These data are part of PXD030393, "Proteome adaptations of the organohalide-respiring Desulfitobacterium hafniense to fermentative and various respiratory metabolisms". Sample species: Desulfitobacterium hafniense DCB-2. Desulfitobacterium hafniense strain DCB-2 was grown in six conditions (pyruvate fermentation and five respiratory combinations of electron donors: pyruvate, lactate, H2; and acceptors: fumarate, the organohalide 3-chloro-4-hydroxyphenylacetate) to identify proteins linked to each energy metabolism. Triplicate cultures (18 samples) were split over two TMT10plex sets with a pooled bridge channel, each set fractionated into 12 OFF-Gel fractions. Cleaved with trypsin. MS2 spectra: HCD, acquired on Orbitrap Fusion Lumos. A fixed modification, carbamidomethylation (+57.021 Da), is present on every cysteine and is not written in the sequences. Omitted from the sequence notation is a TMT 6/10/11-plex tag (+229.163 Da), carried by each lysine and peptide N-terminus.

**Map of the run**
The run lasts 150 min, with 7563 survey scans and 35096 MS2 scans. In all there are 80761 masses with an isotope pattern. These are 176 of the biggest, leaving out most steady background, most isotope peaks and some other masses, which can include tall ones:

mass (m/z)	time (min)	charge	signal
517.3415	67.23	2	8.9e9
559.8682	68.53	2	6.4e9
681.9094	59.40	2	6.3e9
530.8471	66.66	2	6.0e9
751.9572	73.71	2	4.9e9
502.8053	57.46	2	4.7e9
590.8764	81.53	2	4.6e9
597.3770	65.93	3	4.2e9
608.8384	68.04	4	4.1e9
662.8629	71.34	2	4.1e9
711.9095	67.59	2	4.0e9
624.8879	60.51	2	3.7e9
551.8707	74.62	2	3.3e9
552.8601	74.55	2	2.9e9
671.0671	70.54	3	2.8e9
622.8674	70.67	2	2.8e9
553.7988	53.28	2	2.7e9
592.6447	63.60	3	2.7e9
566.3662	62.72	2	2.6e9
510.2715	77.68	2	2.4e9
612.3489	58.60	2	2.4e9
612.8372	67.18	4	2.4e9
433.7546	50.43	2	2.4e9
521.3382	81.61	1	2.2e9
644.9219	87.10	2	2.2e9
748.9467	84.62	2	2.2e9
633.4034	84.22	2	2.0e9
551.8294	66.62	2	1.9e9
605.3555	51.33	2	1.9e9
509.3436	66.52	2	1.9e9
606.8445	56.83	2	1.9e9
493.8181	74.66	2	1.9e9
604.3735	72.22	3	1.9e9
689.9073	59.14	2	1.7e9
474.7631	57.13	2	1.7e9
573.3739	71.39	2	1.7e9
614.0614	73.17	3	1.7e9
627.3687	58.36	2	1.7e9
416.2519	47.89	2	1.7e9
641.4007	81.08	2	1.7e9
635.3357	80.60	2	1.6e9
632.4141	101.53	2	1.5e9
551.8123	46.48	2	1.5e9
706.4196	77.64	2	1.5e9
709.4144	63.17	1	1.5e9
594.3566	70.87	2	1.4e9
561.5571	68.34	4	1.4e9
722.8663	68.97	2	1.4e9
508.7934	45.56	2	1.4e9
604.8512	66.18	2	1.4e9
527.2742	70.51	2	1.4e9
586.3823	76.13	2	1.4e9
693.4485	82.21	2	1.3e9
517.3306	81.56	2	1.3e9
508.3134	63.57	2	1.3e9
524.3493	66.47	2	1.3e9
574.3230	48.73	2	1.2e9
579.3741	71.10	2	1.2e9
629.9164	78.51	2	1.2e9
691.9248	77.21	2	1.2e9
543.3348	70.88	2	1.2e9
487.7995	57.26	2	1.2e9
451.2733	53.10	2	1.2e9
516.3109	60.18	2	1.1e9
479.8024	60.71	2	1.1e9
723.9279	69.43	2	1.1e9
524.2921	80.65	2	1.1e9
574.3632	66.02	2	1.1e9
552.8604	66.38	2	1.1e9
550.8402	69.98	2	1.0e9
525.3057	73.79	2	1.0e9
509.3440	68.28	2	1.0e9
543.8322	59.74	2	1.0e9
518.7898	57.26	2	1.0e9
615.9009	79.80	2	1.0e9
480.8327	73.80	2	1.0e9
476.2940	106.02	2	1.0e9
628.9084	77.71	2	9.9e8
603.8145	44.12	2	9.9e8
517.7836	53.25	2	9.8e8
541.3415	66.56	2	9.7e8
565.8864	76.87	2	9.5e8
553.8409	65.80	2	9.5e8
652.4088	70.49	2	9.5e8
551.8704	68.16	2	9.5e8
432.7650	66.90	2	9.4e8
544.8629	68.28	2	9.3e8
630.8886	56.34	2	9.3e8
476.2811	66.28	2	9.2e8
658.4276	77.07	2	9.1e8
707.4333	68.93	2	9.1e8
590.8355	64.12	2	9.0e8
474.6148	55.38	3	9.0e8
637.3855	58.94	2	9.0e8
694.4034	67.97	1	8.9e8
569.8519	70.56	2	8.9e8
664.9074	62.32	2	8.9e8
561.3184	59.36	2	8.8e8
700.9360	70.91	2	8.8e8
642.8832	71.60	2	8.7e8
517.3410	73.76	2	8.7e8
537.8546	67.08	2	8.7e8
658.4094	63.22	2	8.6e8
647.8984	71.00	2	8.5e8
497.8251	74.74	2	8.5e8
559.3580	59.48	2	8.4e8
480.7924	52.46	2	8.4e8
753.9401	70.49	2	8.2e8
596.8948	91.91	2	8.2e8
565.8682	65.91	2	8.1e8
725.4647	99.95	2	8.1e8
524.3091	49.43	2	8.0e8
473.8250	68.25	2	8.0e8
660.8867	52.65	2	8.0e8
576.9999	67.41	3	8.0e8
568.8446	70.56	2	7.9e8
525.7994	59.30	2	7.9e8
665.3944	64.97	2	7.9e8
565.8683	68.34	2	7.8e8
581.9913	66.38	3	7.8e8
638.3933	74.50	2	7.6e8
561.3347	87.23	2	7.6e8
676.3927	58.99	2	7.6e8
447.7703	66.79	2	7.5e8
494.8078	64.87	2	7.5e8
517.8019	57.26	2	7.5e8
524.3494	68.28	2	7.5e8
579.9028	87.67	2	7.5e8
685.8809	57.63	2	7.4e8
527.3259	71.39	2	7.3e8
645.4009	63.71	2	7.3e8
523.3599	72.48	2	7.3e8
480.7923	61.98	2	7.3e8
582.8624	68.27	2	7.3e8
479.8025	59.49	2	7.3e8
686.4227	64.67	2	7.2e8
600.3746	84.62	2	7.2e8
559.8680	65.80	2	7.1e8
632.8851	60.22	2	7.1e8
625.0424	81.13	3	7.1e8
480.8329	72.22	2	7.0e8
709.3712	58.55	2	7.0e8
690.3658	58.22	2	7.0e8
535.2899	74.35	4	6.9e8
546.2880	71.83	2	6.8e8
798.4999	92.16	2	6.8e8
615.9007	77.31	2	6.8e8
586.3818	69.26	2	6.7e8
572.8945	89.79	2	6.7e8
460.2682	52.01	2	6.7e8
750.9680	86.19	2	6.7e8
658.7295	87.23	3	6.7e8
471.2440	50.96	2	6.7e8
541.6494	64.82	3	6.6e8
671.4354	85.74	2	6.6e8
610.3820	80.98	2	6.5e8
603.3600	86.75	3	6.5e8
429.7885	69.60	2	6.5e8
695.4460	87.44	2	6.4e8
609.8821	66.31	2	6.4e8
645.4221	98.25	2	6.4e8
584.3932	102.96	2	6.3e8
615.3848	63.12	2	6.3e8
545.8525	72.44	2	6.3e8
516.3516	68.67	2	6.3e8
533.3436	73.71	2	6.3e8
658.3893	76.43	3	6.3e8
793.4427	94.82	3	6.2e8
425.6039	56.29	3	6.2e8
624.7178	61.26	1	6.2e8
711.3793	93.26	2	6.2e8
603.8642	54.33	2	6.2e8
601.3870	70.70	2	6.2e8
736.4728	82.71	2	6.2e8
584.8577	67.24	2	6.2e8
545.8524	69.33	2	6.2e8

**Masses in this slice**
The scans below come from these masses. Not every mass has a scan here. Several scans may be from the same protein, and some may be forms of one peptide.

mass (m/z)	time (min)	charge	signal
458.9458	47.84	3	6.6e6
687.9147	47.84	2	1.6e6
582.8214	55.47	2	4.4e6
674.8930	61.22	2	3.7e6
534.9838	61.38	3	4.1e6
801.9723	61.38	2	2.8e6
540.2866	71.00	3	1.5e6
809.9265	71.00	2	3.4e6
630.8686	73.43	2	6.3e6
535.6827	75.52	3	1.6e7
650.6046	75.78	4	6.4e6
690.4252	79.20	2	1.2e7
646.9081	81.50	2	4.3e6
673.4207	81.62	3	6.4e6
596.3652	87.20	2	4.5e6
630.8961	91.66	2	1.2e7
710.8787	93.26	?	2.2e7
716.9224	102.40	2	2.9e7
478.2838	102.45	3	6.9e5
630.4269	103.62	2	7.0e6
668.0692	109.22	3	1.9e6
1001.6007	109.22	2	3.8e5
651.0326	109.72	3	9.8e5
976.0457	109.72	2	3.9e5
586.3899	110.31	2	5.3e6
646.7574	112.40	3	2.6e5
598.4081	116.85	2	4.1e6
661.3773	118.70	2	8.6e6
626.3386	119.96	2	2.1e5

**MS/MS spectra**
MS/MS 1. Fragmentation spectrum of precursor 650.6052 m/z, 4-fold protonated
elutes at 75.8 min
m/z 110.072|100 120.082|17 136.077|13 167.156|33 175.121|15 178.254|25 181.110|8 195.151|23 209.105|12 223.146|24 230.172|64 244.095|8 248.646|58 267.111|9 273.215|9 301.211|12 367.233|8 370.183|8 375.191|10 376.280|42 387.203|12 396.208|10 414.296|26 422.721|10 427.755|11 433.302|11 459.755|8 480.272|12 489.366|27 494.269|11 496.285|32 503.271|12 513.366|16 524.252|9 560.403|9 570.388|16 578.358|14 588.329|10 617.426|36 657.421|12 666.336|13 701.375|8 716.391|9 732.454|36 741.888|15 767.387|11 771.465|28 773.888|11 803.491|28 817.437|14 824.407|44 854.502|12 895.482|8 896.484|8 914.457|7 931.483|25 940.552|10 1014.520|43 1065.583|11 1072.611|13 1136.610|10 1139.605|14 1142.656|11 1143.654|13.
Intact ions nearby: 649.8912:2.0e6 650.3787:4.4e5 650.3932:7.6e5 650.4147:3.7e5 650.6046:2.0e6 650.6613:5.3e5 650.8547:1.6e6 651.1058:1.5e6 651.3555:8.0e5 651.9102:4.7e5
Fragment ions:
376.28,y1 +K
489.37,y2 +L
560.40,y3 +A
617.43,y4 +G
732.45,y5 +D
803.49,y6 +A
940.55,y7 +H
301.21,b1 +A
414.30,b2 +I
513.37,b3 +V
570.39,b4 +G
657.42,b5 +S
771.47,b6 +N
1136.61,b9 +M[Oxidation]FA
773.89,b13++
854.50,b7-CH4SO
1072.61,b9-CH4SO
273.22,a1
244.10,internal ADG
110.07,Imm-H
120.08,Imm-F
230.17,whole tag
Candidate peptides:
1. AIVGSNM[Oxidation]FAHESGIHADGALK (prob. 0.99)

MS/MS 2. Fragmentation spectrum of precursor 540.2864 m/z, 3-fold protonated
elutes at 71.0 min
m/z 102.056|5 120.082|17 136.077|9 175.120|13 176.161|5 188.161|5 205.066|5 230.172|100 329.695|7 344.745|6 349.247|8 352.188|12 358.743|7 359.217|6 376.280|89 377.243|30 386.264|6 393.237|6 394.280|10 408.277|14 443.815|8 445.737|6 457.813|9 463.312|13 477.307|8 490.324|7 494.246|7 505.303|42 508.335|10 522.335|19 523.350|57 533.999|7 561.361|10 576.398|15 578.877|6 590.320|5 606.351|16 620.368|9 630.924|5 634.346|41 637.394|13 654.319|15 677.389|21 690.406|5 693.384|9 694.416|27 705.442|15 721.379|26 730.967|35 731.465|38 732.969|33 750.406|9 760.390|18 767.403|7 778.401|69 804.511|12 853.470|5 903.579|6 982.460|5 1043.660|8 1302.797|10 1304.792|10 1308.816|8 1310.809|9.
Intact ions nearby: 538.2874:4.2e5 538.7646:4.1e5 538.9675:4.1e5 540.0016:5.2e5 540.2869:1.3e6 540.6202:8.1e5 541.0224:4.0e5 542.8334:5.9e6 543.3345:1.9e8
Fragment ions:
376.28,y1 +K
523.35,y2 +F
637.39,y3 +N
694.42,y4 +G
377.24,b1 +F
505.30,b2 +Q
634.35,b3 +E
721.38,b4 +S
778.40,b5 +G
982.46,b7 +M[Oxidation]G
620.37,y3-NH3
677.39,y4-NH3
760.39,b5-H2O
349.25,a1
477.31,a2
606.35,a3
693.38,a4
750.41,a5
205.07,internal GM[Oxidation]
102.06,Imm-E
120.08,Imm-F
230.17,whole tag
Candidate peptides:
1. FQESGM[Oxidation]GNFK (prob. 0.99)

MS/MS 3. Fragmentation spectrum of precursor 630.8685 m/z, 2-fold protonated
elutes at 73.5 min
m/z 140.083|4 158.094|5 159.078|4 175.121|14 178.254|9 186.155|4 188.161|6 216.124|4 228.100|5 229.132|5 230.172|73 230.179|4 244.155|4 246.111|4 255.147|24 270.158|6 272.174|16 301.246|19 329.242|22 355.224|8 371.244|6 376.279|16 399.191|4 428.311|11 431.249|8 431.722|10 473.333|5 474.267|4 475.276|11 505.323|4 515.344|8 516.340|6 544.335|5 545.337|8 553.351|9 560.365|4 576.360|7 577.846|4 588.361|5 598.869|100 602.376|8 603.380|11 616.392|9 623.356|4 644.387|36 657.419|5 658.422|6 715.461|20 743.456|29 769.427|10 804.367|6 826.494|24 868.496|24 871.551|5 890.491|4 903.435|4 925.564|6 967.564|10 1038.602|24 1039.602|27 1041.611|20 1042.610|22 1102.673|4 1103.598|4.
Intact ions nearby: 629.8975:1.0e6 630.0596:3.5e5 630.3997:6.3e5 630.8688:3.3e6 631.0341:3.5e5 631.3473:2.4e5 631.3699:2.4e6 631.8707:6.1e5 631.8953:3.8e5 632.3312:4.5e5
Fragment ions:
175.12,y1 +R
272.17,y2 +P
371.24,y3 +V
329.24,b1 +V
428.31,b2 +V
515.34,b3 +S
644.39,b4 +E
743.46,b5 +V
890.49,b6 +M[Oxidation]
158.09,y1-NH3
255.15,y2-NH3
553.35,y5-CH4SO
769.43,y7-CH4SO
868.50,y8-CH4SO
826.49,b6-CH4SO
925.56,b7-CH4SO
301.25,a1
616.39,a4
715.46,a5
598.87,prec-CH4SO++
230.17,whole tag
Candidate peptides:
1. VVSEVM[Oxidation]VPR (prob. 0.99)

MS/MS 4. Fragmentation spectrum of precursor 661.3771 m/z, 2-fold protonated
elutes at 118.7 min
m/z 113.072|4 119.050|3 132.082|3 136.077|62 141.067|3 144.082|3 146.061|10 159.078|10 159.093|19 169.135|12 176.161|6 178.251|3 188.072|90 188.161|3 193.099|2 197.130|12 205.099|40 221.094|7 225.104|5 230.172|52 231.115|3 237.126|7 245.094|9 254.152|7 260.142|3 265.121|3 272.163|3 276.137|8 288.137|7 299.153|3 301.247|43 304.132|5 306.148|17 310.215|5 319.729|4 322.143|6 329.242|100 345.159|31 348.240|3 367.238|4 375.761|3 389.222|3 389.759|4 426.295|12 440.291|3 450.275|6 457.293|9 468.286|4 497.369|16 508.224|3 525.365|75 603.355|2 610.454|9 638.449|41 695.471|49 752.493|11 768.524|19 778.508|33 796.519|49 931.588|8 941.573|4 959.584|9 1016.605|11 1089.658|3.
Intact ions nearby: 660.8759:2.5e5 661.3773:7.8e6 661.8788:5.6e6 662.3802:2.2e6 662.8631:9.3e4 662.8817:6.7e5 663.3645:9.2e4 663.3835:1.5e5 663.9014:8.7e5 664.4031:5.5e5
Fragment ions:
205.10,y1 +W
306.15,y2 +T
329.24,b1 +V
426.30,b2 +P
525.37,b3 +V
638.45,b4 +L
695.47,b5 +G
796.52,b6 +T
959.58,b7 +Y
1016.61,b8 +G
288.14,y2-H2O
345.16,y3-H2O
508.22,y4-H2O
778.51,b6-H2O
941.57,b7-H2O
301.25,a1
497.37,a3
610.45,a4
768.52,a6
931.59,a7
141.07,internal GT-H2O
159.08,internal GT
169.14,internal PV-CO
193.10,internal YG-CO
197.13,internal PV
221.09,internal YG
237.13,internal TY-CO
254.15,internal LGT-H2O
265.12,internal TY
272.16,internal LGT
304.13,internal GTY-H2O
310.22,internal PVL
322.14,internal GTY
367.24,internal PVLG
468.29,internal PVLGT
136.08,Imm-Y
159.09,Imm-W
230.17,whole tag
Candidate peptides:
1. VPVLGTYGTW (prob. 0.99)

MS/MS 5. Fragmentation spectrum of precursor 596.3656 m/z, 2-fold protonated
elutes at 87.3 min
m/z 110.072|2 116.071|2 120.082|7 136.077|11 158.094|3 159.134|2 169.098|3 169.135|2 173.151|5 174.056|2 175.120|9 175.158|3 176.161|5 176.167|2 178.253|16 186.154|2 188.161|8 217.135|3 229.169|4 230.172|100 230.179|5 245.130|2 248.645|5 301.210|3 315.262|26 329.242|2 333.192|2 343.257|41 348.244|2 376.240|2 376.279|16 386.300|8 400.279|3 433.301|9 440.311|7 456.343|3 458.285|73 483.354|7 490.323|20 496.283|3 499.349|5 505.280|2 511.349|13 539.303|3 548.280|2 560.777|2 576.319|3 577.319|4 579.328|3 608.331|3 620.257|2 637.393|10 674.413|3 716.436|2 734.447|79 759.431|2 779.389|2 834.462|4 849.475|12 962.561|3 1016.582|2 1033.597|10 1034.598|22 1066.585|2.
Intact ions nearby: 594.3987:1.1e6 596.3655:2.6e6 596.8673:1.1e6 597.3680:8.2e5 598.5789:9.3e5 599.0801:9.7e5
Fragment ions:
376.28,y1 +K
433.30,y2 +G
490.32,y3 +G
637.39,y4 +F
734.45,y5 +P
849.48,y6 +D
343.26,b1 +L
458.29,b2 +D
759.43,b5 +PFG
315.26,a1
217.14,internal PF-CO
245.13,internal PF
120.08,Imm-F
230.17,whole tag
Candidate peptides:
1. LDPFGGK (prob. 0.99)

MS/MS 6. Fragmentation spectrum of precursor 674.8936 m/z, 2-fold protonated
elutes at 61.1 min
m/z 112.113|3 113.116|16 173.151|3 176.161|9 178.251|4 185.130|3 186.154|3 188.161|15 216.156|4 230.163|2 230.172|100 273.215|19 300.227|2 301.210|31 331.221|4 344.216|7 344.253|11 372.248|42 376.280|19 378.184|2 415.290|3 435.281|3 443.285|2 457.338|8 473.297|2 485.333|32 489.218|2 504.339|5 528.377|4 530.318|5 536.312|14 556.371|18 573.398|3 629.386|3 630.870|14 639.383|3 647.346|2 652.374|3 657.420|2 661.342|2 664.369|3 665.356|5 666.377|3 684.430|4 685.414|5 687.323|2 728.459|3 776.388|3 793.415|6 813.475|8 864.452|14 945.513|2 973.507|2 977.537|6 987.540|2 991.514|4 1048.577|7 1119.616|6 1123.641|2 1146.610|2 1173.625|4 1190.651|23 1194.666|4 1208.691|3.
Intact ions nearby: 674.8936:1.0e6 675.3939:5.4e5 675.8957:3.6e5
Fragment ions:
376.28,y1 +K
536.31,y2 +C
665.36,y3 +Q[Deamidated]
793.42,y4 +Q
864.45,y5 +A
977.54,y6 +L
1048.58,y7 +A
301.21,b1 +A
372.25,b2 +A
485.33,b3 +L
556.37,b4 +A
684.43,b5 +Q
813.48,b6 +Q[Deamidated]
973.51,b7 +C
647.35,y3-H2O
776.39,y4-NH3
273.22,a1
344.25,a2
457.34,a3
528.38,a4
945.51,a7
666.38,prec-NH3++
185.13,internal AL
230.17,whole tag
Candidate peptides:
1. AALAQQ[Deamidated]CK (prob. 0.90)
2. AALAQ[Deamidated]QCK (prob. 0.10)

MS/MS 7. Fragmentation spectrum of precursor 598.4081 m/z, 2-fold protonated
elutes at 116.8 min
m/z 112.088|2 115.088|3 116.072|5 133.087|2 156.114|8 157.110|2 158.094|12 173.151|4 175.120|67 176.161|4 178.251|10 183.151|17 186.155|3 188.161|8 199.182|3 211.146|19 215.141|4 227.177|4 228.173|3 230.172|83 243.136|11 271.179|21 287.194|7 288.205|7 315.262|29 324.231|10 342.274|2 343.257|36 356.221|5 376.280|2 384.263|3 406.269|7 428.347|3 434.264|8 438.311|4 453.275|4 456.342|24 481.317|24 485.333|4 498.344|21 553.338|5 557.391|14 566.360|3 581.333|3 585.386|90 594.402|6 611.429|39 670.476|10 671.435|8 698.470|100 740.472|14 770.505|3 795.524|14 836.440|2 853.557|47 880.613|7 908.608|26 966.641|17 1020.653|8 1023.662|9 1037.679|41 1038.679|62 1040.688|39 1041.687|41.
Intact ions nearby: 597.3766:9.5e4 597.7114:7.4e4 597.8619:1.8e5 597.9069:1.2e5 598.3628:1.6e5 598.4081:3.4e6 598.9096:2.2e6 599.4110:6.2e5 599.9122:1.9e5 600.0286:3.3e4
Fragment ions:
175.12,y1 +R
288.21,y2 +L
498.34,y4 +PI
611.43,y5 +L
740.47,y6 +E
853.56,y7 +L
343.26,b1 +I
456.34,b2 +L
585.39,b3 +E
698.47,b4 +L
795.52,b5 +P
908.61,b6 +I
157.11,y1-H2O
158.09,y1-NH3
271.18,y2-NH3
384.26,y3-NH3
481.32,y4-NH3
594.40,y5-NH3
315.26,a1
428.35,a2
557.39,a3
670.48,a4
880.61,a6
183.15,internal LP-CO
199.18,internal IL-CO
211.15,internal LP
215.14,internal LE-CO
227.18,internal IL
243.14,internal LE
324.23,internal LPI
356.22,internal LEL
453.28,internal LELP
112.09,Imm-R-NH3
230.17,whole tag
Candidate peptides:
1. ILELPILR (prob. 0.99)

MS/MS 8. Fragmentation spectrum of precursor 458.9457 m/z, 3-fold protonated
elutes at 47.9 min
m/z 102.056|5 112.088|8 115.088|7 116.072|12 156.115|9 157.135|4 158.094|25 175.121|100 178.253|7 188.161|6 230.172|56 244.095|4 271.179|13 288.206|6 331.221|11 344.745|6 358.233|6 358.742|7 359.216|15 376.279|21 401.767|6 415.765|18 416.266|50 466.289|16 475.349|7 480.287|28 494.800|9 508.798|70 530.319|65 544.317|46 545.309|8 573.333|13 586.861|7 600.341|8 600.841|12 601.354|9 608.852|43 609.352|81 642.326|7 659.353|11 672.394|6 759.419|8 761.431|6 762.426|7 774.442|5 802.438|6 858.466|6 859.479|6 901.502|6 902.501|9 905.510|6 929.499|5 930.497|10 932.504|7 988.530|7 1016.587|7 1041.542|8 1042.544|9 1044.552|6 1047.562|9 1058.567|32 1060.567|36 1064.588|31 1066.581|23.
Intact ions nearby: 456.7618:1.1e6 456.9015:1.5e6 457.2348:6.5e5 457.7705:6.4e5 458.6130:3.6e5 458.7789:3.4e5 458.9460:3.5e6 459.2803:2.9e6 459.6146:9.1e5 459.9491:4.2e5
Fragment ions:
175.12,y1 +R
288.21,y2 +L
416.27,y4 +GA
545.31,y5 +E
659.35,y6 +N
359.22,b1 +E
358.74,b2++ +K
415.77,b3++ +N
480.29,b4++ +E
1016.59,b5 +G
508.80,b5++
544.32,b6++ +A
158.09,y1-NH3
271.18,y2-NH3
642.33,y6-NH3
331.22,a1
601.35,internal KNE
102.06,Imm-E
112.09,Imm-R-NH3
230.17,whole tag
Candidate peptides:
1. EKNEGALR (prob. 0.99)

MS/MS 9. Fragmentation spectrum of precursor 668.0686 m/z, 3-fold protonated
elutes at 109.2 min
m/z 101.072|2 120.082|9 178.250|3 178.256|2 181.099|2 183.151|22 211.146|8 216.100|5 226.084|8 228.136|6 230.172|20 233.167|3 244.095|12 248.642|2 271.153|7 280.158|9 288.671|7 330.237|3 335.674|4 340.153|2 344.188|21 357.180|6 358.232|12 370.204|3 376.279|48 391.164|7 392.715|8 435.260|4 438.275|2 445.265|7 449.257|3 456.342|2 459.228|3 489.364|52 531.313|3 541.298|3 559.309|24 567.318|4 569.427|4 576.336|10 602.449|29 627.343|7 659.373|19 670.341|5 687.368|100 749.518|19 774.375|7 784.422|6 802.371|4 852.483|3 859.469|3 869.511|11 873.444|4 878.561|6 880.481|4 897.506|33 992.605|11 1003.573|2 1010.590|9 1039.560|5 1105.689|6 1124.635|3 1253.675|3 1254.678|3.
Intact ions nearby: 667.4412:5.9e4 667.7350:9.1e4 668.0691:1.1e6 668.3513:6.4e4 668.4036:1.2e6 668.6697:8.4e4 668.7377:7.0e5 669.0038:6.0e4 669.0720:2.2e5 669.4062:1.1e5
Fragment ions:
376.28,y1 +K
489.36,y2 +L
602.45,y3 +L
749.52,y4 +F
878.56,y5 +E
992.61,y6 +N
1105.69,y7 +I
358.23,b1 +Q
445.27,b2 +S
559.31,b3 +N
687.37,b4 +Q
784.42,b5 +P
897.51,b6 +I
1010.59,b7 +I
1124.64,b8 +N
1253.68,b9 +E
541.30,b3-H2O
670.34,b4-NH3
880.48,b6-NH3
330.24,a1
531.31,a3
659.37,a4
869.51,a6
183.15,internal PI-CO
211.15,internal PI
216.10,internal NE-CO
226.08,internal NE-H2O
228.14,internal IN
244.10,internal NE
357.18,internal INE
391.16,internal NEF
438.28,internal PIIN
567.32,internal PIINE
101.07,Imm-Q
120.08,Imm-F
230.17,whole tag
1254.68,b9 isotope
Candidate peptides:
1. QSNQPIINEFLLK (prob. 0.99)

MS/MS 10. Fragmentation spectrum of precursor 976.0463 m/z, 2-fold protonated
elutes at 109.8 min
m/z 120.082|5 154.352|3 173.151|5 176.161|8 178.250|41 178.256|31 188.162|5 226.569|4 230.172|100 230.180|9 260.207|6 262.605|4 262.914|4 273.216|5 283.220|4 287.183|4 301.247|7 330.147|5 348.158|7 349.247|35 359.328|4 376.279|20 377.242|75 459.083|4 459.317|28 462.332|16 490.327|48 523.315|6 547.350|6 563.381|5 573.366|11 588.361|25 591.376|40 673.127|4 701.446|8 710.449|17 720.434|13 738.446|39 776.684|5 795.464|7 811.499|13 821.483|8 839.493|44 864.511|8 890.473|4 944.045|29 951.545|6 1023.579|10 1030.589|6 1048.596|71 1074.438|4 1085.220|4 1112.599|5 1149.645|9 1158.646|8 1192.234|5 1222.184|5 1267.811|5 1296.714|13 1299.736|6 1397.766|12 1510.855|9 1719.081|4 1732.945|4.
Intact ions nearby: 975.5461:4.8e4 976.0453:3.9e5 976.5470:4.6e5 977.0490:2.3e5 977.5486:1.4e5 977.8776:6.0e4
Fragment ions:
376.28,y1 +K
523.32,y2 +M[Oxidation]
1112.60,y7
377.24,b1 +F
490.33,b2 +I
591.38,b3 +T
738.45,b4 +F
839.49,b5 +T
1023.58,b7 +PS
1299.74,b9 +YI
459.32,y2-CH4SO
588.36,y3-CH4SO
701.45,y4-CH4SO
864.51,y5-CH4SO
951.55,y6-CH4SO
1048.60,y7-CH4SO
1149.65,y8-CH4SO
1296.71,y9-CH4SO
1397.77,y10-CH4SO
1510.86,y11-CH4SO
573.37,b3-H2O
720.43,b4-H2O
821.48,b5-H2O
349.25,a1
462.33,a2
563.38,a3
710.45,a4
811.50,a5
944.05,prec-CH4SO++
330.15,internal PSY-H2O
348.16,internal PSY
120.08,Imm-F
230.17,whole tag
Candidate peptides:
1. FITFTPSYIEM[Oxidation]K (prob. 0.99)

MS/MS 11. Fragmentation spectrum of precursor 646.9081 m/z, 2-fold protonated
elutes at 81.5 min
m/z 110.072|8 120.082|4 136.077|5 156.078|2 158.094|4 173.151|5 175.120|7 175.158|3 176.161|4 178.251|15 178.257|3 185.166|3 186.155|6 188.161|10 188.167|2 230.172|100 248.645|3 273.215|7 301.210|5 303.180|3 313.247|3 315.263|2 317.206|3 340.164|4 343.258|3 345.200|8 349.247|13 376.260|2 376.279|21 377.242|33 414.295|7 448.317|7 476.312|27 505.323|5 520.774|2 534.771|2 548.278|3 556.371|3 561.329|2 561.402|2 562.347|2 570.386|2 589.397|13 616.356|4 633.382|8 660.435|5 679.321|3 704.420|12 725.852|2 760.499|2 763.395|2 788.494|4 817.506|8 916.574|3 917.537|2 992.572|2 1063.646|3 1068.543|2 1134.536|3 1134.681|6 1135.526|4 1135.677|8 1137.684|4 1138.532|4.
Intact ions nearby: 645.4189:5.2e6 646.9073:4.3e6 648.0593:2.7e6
Fragment ions:
376.28,y1 +K
505.32,y2 +E
633.38,y3 +Q
704.42,y4 +A
817.51,y5 +I
916.57,y6 +V
377.24,b1 +F
476.31,b2 +V
589.40,b3 +I
660.44,b4 +A
788.49,b5 +Q
917.54,b6 +E
616.36,y3-NH3
349.25,a1
448.32,a2
561.40,a3
760.50,a5
120.08,Imm-F
230.17,whole tag
Candidate peptides:
1. FVIAQEK (prob. 0.99)

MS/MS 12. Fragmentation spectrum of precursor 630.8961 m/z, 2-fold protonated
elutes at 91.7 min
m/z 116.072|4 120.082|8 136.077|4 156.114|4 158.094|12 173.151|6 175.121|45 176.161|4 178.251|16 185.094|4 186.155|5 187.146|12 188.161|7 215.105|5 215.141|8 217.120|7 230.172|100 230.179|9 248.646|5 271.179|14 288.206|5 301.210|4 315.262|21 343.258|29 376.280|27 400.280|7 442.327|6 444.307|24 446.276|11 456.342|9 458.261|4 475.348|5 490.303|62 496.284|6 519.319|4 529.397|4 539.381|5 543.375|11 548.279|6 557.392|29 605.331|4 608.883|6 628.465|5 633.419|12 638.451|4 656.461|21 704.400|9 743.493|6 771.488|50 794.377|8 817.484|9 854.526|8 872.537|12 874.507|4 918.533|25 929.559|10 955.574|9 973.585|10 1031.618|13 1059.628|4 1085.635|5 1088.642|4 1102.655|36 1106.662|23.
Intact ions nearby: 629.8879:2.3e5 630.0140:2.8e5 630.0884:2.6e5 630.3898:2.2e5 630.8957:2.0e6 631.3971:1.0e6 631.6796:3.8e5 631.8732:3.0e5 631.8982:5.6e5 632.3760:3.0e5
Fragment ions:
175.12,y1 +R
288.21,y2 +L
490.30,y4 +TT
605.33,y5 +D
704.40,y6 +V
817.48,y7 +I
918.53,y8 +T
343.26,b1 +L
444.31,b2 +T
557.39,b3 +I
656.46,b4 +V
771.49,b5 +D
872.54,b6 +T
973.59,b7 +T
158.09,y1-NH3
271.18,y2-NH3
539.38,b3-H2O
638.45,b4-H2O
854.53,b6-H2O
955.57,b7-H2O
315.26,a1
529.40,a3
628.47,a4
187.15,internal TI-CO
215.11,internal VD
215.14,internal TI
230.17,whole tag
Candidate peptides:
1. LTIVDTTLR (prob. 0.99)
Probable co-eluting peptide: IISISEGTQVGTVK [z=3] - y1 376.28, b2 456.34, y2 475.35, b3 543.38, y4 633.42, b5 743.49, b7 929.56

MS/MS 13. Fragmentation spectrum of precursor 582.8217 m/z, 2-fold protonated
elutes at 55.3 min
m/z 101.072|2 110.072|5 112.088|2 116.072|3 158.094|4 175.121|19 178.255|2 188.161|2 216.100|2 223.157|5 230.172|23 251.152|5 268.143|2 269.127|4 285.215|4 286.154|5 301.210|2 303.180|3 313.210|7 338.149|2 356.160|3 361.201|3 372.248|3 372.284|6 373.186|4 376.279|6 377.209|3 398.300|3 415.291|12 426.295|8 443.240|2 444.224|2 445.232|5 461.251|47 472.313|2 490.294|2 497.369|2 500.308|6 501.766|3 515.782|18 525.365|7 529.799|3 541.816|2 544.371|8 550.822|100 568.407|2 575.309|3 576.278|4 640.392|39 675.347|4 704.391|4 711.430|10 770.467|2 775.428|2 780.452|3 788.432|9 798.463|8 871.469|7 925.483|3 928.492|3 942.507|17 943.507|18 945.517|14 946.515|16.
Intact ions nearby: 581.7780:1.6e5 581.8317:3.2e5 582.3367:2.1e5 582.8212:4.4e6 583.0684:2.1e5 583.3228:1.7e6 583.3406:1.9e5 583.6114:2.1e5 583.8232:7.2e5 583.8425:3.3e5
Fragment ions:
175.12,y1 +R
303.18,y2 +Q
461.25,y4 +AS
576.28,y5 +D
675.35,y6 +V
788.43,y7 +L
377.21,b1 +M[Oxidation]
490.29,b2 +L
704.39,b4 +VD
775.43,b5 +A
158.09,y1-NH3
286.15,y2-NH3
373.19,y3-NH3
443.24,y4-H2O
444.22,y4-NH3
426.30,b2-CH4SO
525.37,b3-CH4SO
640.39,b4-CH4SO
711.43,b5-CH4SO
798.46,b6-CH4SO
550.82,prec-CH4SO++
101.07,Imm-Q
112.09,Imm-R-NH3
230.17,whole tag
Candidate peptides:
1. M[Oxidation]LVDASQR (prob. 0.99)

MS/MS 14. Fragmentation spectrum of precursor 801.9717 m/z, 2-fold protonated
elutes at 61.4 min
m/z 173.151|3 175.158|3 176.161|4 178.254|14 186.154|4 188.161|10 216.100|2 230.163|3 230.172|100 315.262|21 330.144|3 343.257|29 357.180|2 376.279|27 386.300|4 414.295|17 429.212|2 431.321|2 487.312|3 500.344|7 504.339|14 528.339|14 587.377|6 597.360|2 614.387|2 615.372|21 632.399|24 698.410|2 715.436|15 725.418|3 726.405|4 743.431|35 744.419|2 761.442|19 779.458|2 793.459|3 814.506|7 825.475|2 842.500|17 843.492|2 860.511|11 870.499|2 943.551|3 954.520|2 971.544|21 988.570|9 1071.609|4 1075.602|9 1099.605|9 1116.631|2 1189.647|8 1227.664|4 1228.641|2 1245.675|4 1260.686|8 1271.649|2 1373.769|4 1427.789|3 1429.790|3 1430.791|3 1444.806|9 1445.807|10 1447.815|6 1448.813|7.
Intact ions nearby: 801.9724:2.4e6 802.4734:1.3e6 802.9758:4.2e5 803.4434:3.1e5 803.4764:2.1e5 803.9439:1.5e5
Fragment ions:
376.28,y1 +K
504.34,y2 +Q
632.40,y3 +Q
761.44,y4 +E
860.51,y5 +V
988.57,y6 +Q
1075.60,y7 +S
1189.65,y8 +N
1260.69,y9 +A
343.26,b1 +L
414.30,b2 +A
528.34,b3 +N
615.37,b4 +S
743.43,b5 +Q
842.50,b6 +V
971.54,b7 +E
1099.61,b8 +Q
1227.66,b9 +Q
487.31,y2-NH3
614.39,y3-H2O
744.42,y4-NH3
843.49,y5-NH3
597.36,b4-H2O
725.42,b5-H2O
726.41,b5-NH3
825.48,b6-NH3
954.52,b7-NH3
315.26,a1
386.30,a2
500.34,a3
587.38,a4
715.44,a5
814.51,a6
943.55,a7
1071.61,a8
793.46,prec-NH3++
216.10,internal SQ
330.14,internal NSQ
357.18,internal QVE
429.21,internal NSQV
230.17,whole tag
Candidate peptides:
1. LANSQVEQQK (prob. 0.99)

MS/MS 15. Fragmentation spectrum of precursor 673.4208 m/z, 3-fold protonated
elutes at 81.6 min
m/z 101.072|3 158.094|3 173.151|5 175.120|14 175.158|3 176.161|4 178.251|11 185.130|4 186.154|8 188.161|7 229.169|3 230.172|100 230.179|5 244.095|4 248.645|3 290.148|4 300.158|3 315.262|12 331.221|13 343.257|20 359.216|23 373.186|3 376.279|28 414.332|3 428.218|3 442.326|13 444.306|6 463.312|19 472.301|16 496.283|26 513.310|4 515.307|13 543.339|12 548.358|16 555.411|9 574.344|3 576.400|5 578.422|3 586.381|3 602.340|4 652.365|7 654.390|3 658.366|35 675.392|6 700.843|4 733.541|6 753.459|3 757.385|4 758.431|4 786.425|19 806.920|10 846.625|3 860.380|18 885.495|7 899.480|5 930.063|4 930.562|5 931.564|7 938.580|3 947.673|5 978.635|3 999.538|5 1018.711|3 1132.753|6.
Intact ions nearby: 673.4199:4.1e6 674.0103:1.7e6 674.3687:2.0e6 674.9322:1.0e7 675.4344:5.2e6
Fragment ions:
376.28,y1 +K
733.54,y2 +K
846.63,y3 +L
947.67,y4 +T
1018.71,y5 +A
1132.75,y6 +N
359.22,b1 +E
472.30,b2 +L
543.34,b3 +A
658.37,b4 +D
786.43,b5 +Q
885.50,b6 +V
999.54,b7 +N
331.22,a1
444.31,a2
758.43,a5
300.16,internal LAD
428.22,internal LADQ
101.07,Imm-Q
230.17,whole tag
Candidate peptides:
1. ELADQVNATLKK via the M+1 peak (prob. 0.99)

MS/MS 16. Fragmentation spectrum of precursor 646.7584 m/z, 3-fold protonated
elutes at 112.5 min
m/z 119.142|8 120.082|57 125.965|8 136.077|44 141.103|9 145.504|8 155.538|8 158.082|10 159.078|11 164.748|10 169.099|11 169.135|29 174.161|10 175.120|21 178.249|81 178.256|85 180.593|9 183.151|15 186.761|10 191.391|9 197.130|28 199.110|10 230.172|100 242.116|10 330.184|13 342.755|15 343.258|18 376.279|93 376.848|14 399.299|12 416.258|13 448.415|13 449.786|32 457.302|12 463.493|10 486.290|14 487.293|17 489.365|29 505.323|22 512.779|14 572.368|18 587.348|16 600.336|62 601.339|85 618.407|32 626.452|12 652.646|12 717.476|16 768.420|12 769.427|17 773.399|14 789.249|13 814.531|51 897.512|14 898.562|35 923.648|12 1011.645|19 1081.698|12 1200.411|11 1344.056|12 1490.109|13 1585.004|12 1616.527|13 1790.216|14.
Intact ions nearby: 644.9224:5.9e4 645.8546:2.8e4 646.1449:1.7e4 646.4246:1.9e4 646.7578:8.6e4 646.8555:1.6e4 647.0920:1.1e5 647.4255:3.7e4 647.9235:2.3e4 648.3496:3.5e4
Fragment ions: no assignments
Candidate peptides: no confident match

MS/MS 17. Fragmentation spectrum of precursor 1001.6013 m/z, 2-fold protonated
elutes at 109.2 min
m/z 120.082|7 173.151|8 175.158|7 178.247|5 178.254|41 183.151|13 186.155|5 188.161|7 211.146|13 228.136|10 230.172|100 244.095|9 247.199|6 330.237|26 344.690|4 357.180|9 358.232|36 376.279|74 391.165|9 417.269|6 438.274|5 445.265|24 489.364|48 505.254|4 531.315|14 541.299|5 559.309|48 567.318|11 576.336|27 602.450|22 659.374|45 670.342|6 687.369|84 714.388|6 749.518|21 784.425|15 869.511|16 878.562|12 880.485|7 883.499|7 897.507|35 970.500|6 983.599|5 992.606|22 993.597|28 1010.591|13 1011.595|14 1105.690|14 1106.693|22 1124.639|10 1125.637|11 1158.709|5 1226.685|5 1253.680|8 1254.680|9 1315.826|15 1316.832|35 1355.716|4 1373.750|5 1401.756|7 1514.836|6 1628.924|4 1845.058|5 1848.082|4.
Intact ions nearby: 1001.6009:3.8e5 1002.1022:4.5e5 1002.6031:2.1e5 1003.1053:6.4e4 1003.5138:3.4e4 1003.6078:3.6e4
The same neutral mass as scan 9, in a different charge state and at about the same time. Recurring here: that scan's b9, y1, y2, y3, y4, y5, y6 and y7.
Fragment ions:
376.28,y1 +K
489.36,y2 +L
602.45,y3 +L
749.52,y4 +F
878.56,y5 +E
992.61,y6 +N
1105.69,y7 +I
1315.83,y9 +PI
358.23,b1 +Q
445.27,b2 +S
559.31,b3 +N
687.37,b4 +Q
784.43,b5 +P
897.51,b6 +I
1010.59,b7 +I
1124.64,b8 +N
1253.68,b9 +E
541.30,b3-H2O
670.34,b4-NH3
880.49,b6-NH3
330.24,a1
417.27,a2
531.32,a3
659.37,a4
869.51,a6
183.15,internal PI-CO
211.15,internal PI
228.14,internal IN
244.10,internal NE
357.18,internal INE
391.17,internal NEF
438.27,internal PIIN
567.32,internal PIINE
714.39,internal PIINEF
120.08,Imm-F
230.17,whole tag
1011.60,b7 isotope
1125.64,b8 isotope
1254.68,b9 isotope
Candidate peptides:
1. QSNQPIINEFLLK (prob. 0.99)

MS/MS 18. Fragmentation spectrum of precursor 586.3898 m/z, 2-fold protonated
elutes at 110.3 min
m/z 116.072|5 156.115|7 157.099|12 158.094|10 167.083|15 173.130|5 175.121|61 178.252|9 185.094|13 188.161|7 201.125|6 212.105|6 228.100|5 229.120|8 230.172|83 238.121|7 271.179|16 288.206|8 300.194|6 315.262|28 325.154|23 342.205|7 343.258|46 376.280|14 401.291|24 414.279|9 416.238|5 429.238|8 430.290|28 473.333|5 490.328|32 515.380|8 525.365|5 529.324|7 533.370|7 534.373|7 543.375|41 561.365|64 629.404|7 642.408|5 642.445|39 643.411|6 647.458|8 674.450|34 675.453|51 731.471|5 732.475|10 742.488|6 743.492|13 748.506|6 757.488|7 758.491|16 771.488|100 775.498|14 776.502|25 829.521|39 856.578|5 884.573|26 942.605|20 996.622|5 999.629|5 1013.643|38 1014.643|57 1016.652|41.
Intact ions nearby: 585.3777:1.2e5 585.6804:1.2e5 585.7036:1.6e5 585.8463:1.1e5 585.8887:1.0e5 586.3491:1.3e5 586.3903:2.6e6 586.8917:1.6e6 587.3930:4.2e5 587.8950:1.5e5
Fragment ions:
175.12,y1 +R
288.21,y2 +L
401.29,y3 +I
629.40,y5 +VE
742.49,y6 +I
829.52,y7 +S
343.26,b1 +L
430.29,b2 +S
543.38,b3 +I
642.45,b4 +V
771.49,b5 +E
884.57,b6 +I
158.09,y1-NH3
271.18,y2-NH3
525.37,b3-H2O
315.26,a1
515.38,a3
743.49,a5
856.58,a6
300.19,internal SIV
342.21,internal IVE
429.24,internal SIVE
230.17,whole tag
Candidate peptides:
1. LSIVEILR (prob. 0.99)

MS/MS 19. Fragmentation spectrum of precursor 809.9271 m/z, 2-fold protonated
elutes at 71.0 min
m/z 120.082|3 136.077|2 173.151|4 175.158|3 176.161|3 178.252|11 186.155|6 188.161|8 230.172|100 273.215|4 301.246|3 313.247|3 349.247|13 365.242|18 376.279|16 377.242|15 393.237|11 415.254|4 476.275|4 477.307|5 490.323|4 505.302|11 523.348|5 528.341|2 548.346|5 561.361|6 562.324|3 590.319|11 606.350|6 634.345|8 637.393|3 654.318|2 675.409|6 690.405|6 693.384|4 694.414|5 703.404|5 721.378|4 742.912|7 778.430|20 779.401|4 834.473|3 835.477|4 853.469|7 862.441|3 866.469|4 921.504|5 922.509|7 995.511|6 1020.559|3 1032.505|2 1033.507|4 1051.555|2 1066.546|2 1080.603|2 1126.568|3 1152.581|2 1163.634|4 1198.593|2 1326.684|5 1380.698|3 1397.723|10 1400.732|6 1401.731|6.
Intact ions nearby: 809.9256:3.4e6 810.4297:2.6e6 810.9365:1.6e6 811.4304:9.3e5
The same neutral mass as scan 2, at another charge and at about the same time. Shared peaks include scan 2's b1, b2, b3, b4, y1, y2, y3 and y4.
Fragment ions:
376.28,y1 +K
523.35,y2 +F
637.39,y3 +N
694.41,y4 +G
377.24,b1 +F
505.30,b2 +Q
634.35,b3 +E
721.38,b4 +S
834.47,y6-CH4SO
921.50,y7-CH4SO
1032.51,b8-CH4SO
349.25,a1
477.31,a2
606.35,a3
693.38,a4
120.08,Imm-F
230.17,whole tag
Candidate peptides:
1. FQESGM[Oxidation]GNFK (prob. 0.99)

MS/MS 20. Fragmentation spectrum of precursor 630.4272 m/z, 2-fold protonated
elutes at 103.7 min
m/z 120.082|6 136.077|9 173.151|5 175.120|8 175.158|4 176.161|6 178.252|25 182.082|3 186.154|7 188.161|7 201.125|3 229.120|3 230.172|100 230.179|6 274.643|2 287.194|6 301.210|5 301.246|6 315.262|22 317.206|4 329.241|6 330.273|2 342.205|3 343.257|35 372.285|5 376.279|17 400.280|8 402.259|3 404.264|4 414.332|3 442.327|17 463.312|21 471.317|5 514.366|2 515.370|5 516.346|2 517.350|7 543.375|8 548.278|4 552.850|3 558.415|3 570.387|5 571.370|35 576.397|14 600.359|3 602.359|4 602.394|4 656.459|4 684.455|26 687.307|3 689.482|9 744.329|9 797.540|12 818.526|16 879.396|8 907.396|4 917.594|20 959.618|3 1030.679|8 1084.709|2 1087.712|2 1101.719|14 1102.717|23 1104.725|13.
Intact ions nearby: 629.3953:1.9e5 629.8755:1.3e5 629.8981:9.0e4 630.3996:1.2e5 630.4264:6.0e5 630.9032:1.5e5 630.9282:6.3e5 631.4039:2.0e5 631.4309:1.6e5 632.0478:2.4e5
Fragment ions:
376.28,y1 +K
463.31,y2 +S
576.40,y3 +L
689.48,y4 +L
818.53,y5 +E
917.59,y6 +V
343.26,b1 +L
442.33,b2 +V
571.37,b3 +E
684.46,b4 +L
797.54,b5 +L
315.26,a1
414.33,a2
543.38,a3
656.46,a4
342.21,internal VEL
230.17,whole tag
Candidate peptides:
1. LVELLSK (prob. 0.99)

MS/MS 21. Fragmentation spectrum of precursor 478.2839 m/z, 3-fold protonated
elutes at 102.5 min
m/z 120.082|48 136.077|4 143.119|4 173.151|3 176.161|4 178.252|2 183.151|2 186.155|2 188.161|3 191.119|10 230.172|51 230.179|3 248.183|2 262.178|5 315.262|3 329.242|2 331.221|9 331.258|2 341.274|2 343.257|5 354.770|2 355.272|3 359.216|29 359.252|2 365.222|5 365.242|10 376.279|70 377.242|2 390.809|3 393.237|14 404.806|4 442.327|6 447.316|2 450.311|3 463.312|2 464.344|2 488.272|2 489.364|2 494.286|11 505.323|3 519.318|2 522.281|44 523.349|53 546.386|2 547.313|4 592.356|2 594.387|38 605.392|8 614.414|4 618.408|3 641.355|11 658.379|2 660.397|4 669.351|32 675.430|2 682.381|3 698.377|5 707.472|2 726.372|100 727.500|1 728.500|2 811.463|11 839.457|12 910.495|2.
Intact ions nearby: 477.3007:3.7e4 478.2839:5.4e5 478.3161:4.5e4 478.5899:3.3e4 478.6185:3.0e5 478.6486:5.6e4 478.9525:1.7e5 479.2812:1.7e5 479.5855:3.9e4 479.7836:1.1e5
Fragment ions:
376.28,y1 +K
523.35,y2 +F
262.18,y2++
594.39,y3 +A
707.47,y4 +I
359.22,b1 +E
522.28,b2 +Y
669.35,b3 +F
726.37,b4 +G
839.46,b5 +I
910.50,b6 +A
359.25,y1-NH3
331.22,a1
494.29,a2
641.36,a3
698.38,a4
811.46,a5
120.08,Imm-F
136.08,Imm-Y
230.17,whole tag
Candidate peptides:
1. EYFGIAFK (prob. 0.99)

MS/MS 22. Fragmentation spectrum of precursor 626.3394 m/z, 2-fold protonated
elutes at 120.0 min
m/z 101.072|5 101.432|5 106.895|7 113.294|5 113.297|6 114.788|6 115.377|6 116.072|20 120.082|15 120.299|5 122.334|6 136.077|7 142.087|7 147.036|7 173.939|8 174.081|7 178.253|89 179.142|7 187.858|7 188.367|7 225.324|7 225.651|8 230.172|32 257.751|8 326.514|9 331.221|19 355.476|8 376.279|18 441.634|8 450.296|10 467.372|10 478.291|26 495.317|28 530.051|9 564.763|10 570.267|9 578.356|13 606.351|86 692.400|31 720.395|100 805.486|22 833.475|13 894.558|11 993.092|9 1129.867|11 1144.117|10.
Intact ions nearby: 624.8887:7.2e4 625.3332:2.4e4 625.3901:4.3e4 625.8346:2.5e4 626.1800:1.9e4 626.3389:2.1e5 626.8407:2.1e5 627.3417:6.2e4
Fragment ions: no assignments
Candidate peptides: no confident match

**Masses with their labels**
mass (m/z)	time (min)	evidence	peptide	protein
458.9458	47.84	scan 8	EKNEGALR	Chromosome segregation ATPase-like protein (B8FRF7)
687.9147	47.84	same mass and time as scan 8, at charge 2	EKNEGALR	Chromosome segregation ATPase-like protein (B8FRF7)
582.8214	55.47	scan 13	M[Oxidation]LVDASQR	Uncharacterized protein (B8G2E5)
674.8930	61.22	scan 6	AALAQQ[Deamidated]CK (site uncertain)	Uroporphyrinogen decarboxylase (URO-D) domain-containing protein (B8FVZ9)
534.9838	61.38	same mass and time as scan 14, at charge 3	LANSQVEQQK	Chromosome segregation ATPase-like protein (B8FRF7)
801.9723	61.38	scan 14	LANSQVEQQK	Chromosome segregation ATPase-like protein (B8FRF7)
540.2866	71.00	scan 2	FQESGM[Oxidation]GNFK	Uncharacterized protein (B8G070)
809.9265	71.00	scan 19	FQESGM[Oxidation]GNFK	Uncharacterized protein (B8G070)
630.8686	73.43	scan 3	VVSEVM[Oxidation]VPR	Uncharacterized protein (B8G2E5)
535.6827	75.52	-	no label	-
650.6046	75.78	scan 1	AIVGSNM[Oxidation]FAHESGIHADGALK	Homocitrate synthase (B8FP49)
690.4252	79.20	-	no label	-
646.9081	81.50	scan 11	FVIAQEK	Chromosome segregation ATPase-like protein (B8FRF7)
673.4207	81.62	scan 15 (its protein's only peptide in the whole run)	ELADQVNATLKK via the M+1 peak	Extracellular solute-binding protein family 3 (B8FYZ5) (rests on one peptide)
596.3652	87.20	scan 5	LDPFGGK	Chromosome segregation ATPase-like protein (B8FRF7)
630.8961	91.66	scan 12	LTIVDTTLR	Homocitrate synthase (B8FP49)
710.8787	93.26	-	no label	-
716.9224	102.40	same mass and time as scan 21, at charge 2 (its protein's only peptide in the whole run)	EYFGIAFK	Extracellular solute-binding protein family 3 (B8FYZ5) (rests on one peptide)
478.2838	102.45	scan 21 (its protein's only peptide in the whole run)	EYFGIAFK	Extracellular solute-binding protein family 3 (B8FYZ5) (rests on one peptide)
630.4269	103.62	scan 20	LVELLSK	Chromosome segregation ATPase-like protein (B8FRF7)
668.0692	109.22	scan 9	QSNQPIINEFLLK	Chromosome segregation ATPase-like protein (B8FRF7)
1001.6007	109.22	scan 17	QSNQPIINEFLLK	Chromosome segregation ATPase-like protein (B8FRF7)
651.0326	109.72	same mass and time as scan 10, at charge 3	FITFTPSYIEM[Oxidation]K	Chromosome segregation ATPase-like protein (B8FRF7)
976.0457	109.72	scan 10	FITFTPSYIEM[Oxidation]K	Chromosome segregation ATPase-like protein (B8FRF7)
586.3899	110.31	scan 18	LSIVEILR	Chromosome segregation ATPase-like protein (B8FRF7)
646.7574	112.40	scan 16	no label	-
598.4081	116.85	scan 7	ILELPILR	Chromosome segregation ATPase-like protein (B8FRF7)
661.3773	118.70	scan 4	VPVLGTYGTW	Uroporphyrinogen decarboxylase (URO-D) domain-containing protein (B8FVZ9)
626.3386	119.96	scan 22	no label	-

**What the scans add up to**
- Scans 1 and 12: 2 peptides of Homocitrate synthase (Dhaf_1522, B8FP49). These scans cover residues 6-14 and 276-296 of its 387 residues.
- Scans 3 and 13: 2 peptides of Uncharacterized protein (Dhaf_3277, B8G2E5). These scans cover residues 178-185 and 207-215 of its 437 residues.
- Scans 4 and 6: 2 peptides of Uroporphyrinogen decarboxylase (URO-D) domain-containing protein (Dhaf_0721, B8FVZ9). These scans cover residues 27-36 and 167-174 of its 391 residues.
- Scans 5, 7, 8, 9, 10, 11, 14, 17, 18 and 20: 9 peptides of Chromosome segregation ATPase-like protein (Dhaf_2035, B8FRF7). These scans cover residues 62-68, 565-571, 656-663, 802-811, 819-831, 939-946, 1070-1081, 1167-1173 and 1325-1332 of its 1370 residues.
- Scans 15 and 21: 2 peptides of Extracellular solute-binding protein family 3 (Dhaf_4752, B8FYZ5). These scans cover residues 224-231 and 236-247 of its 269 residues.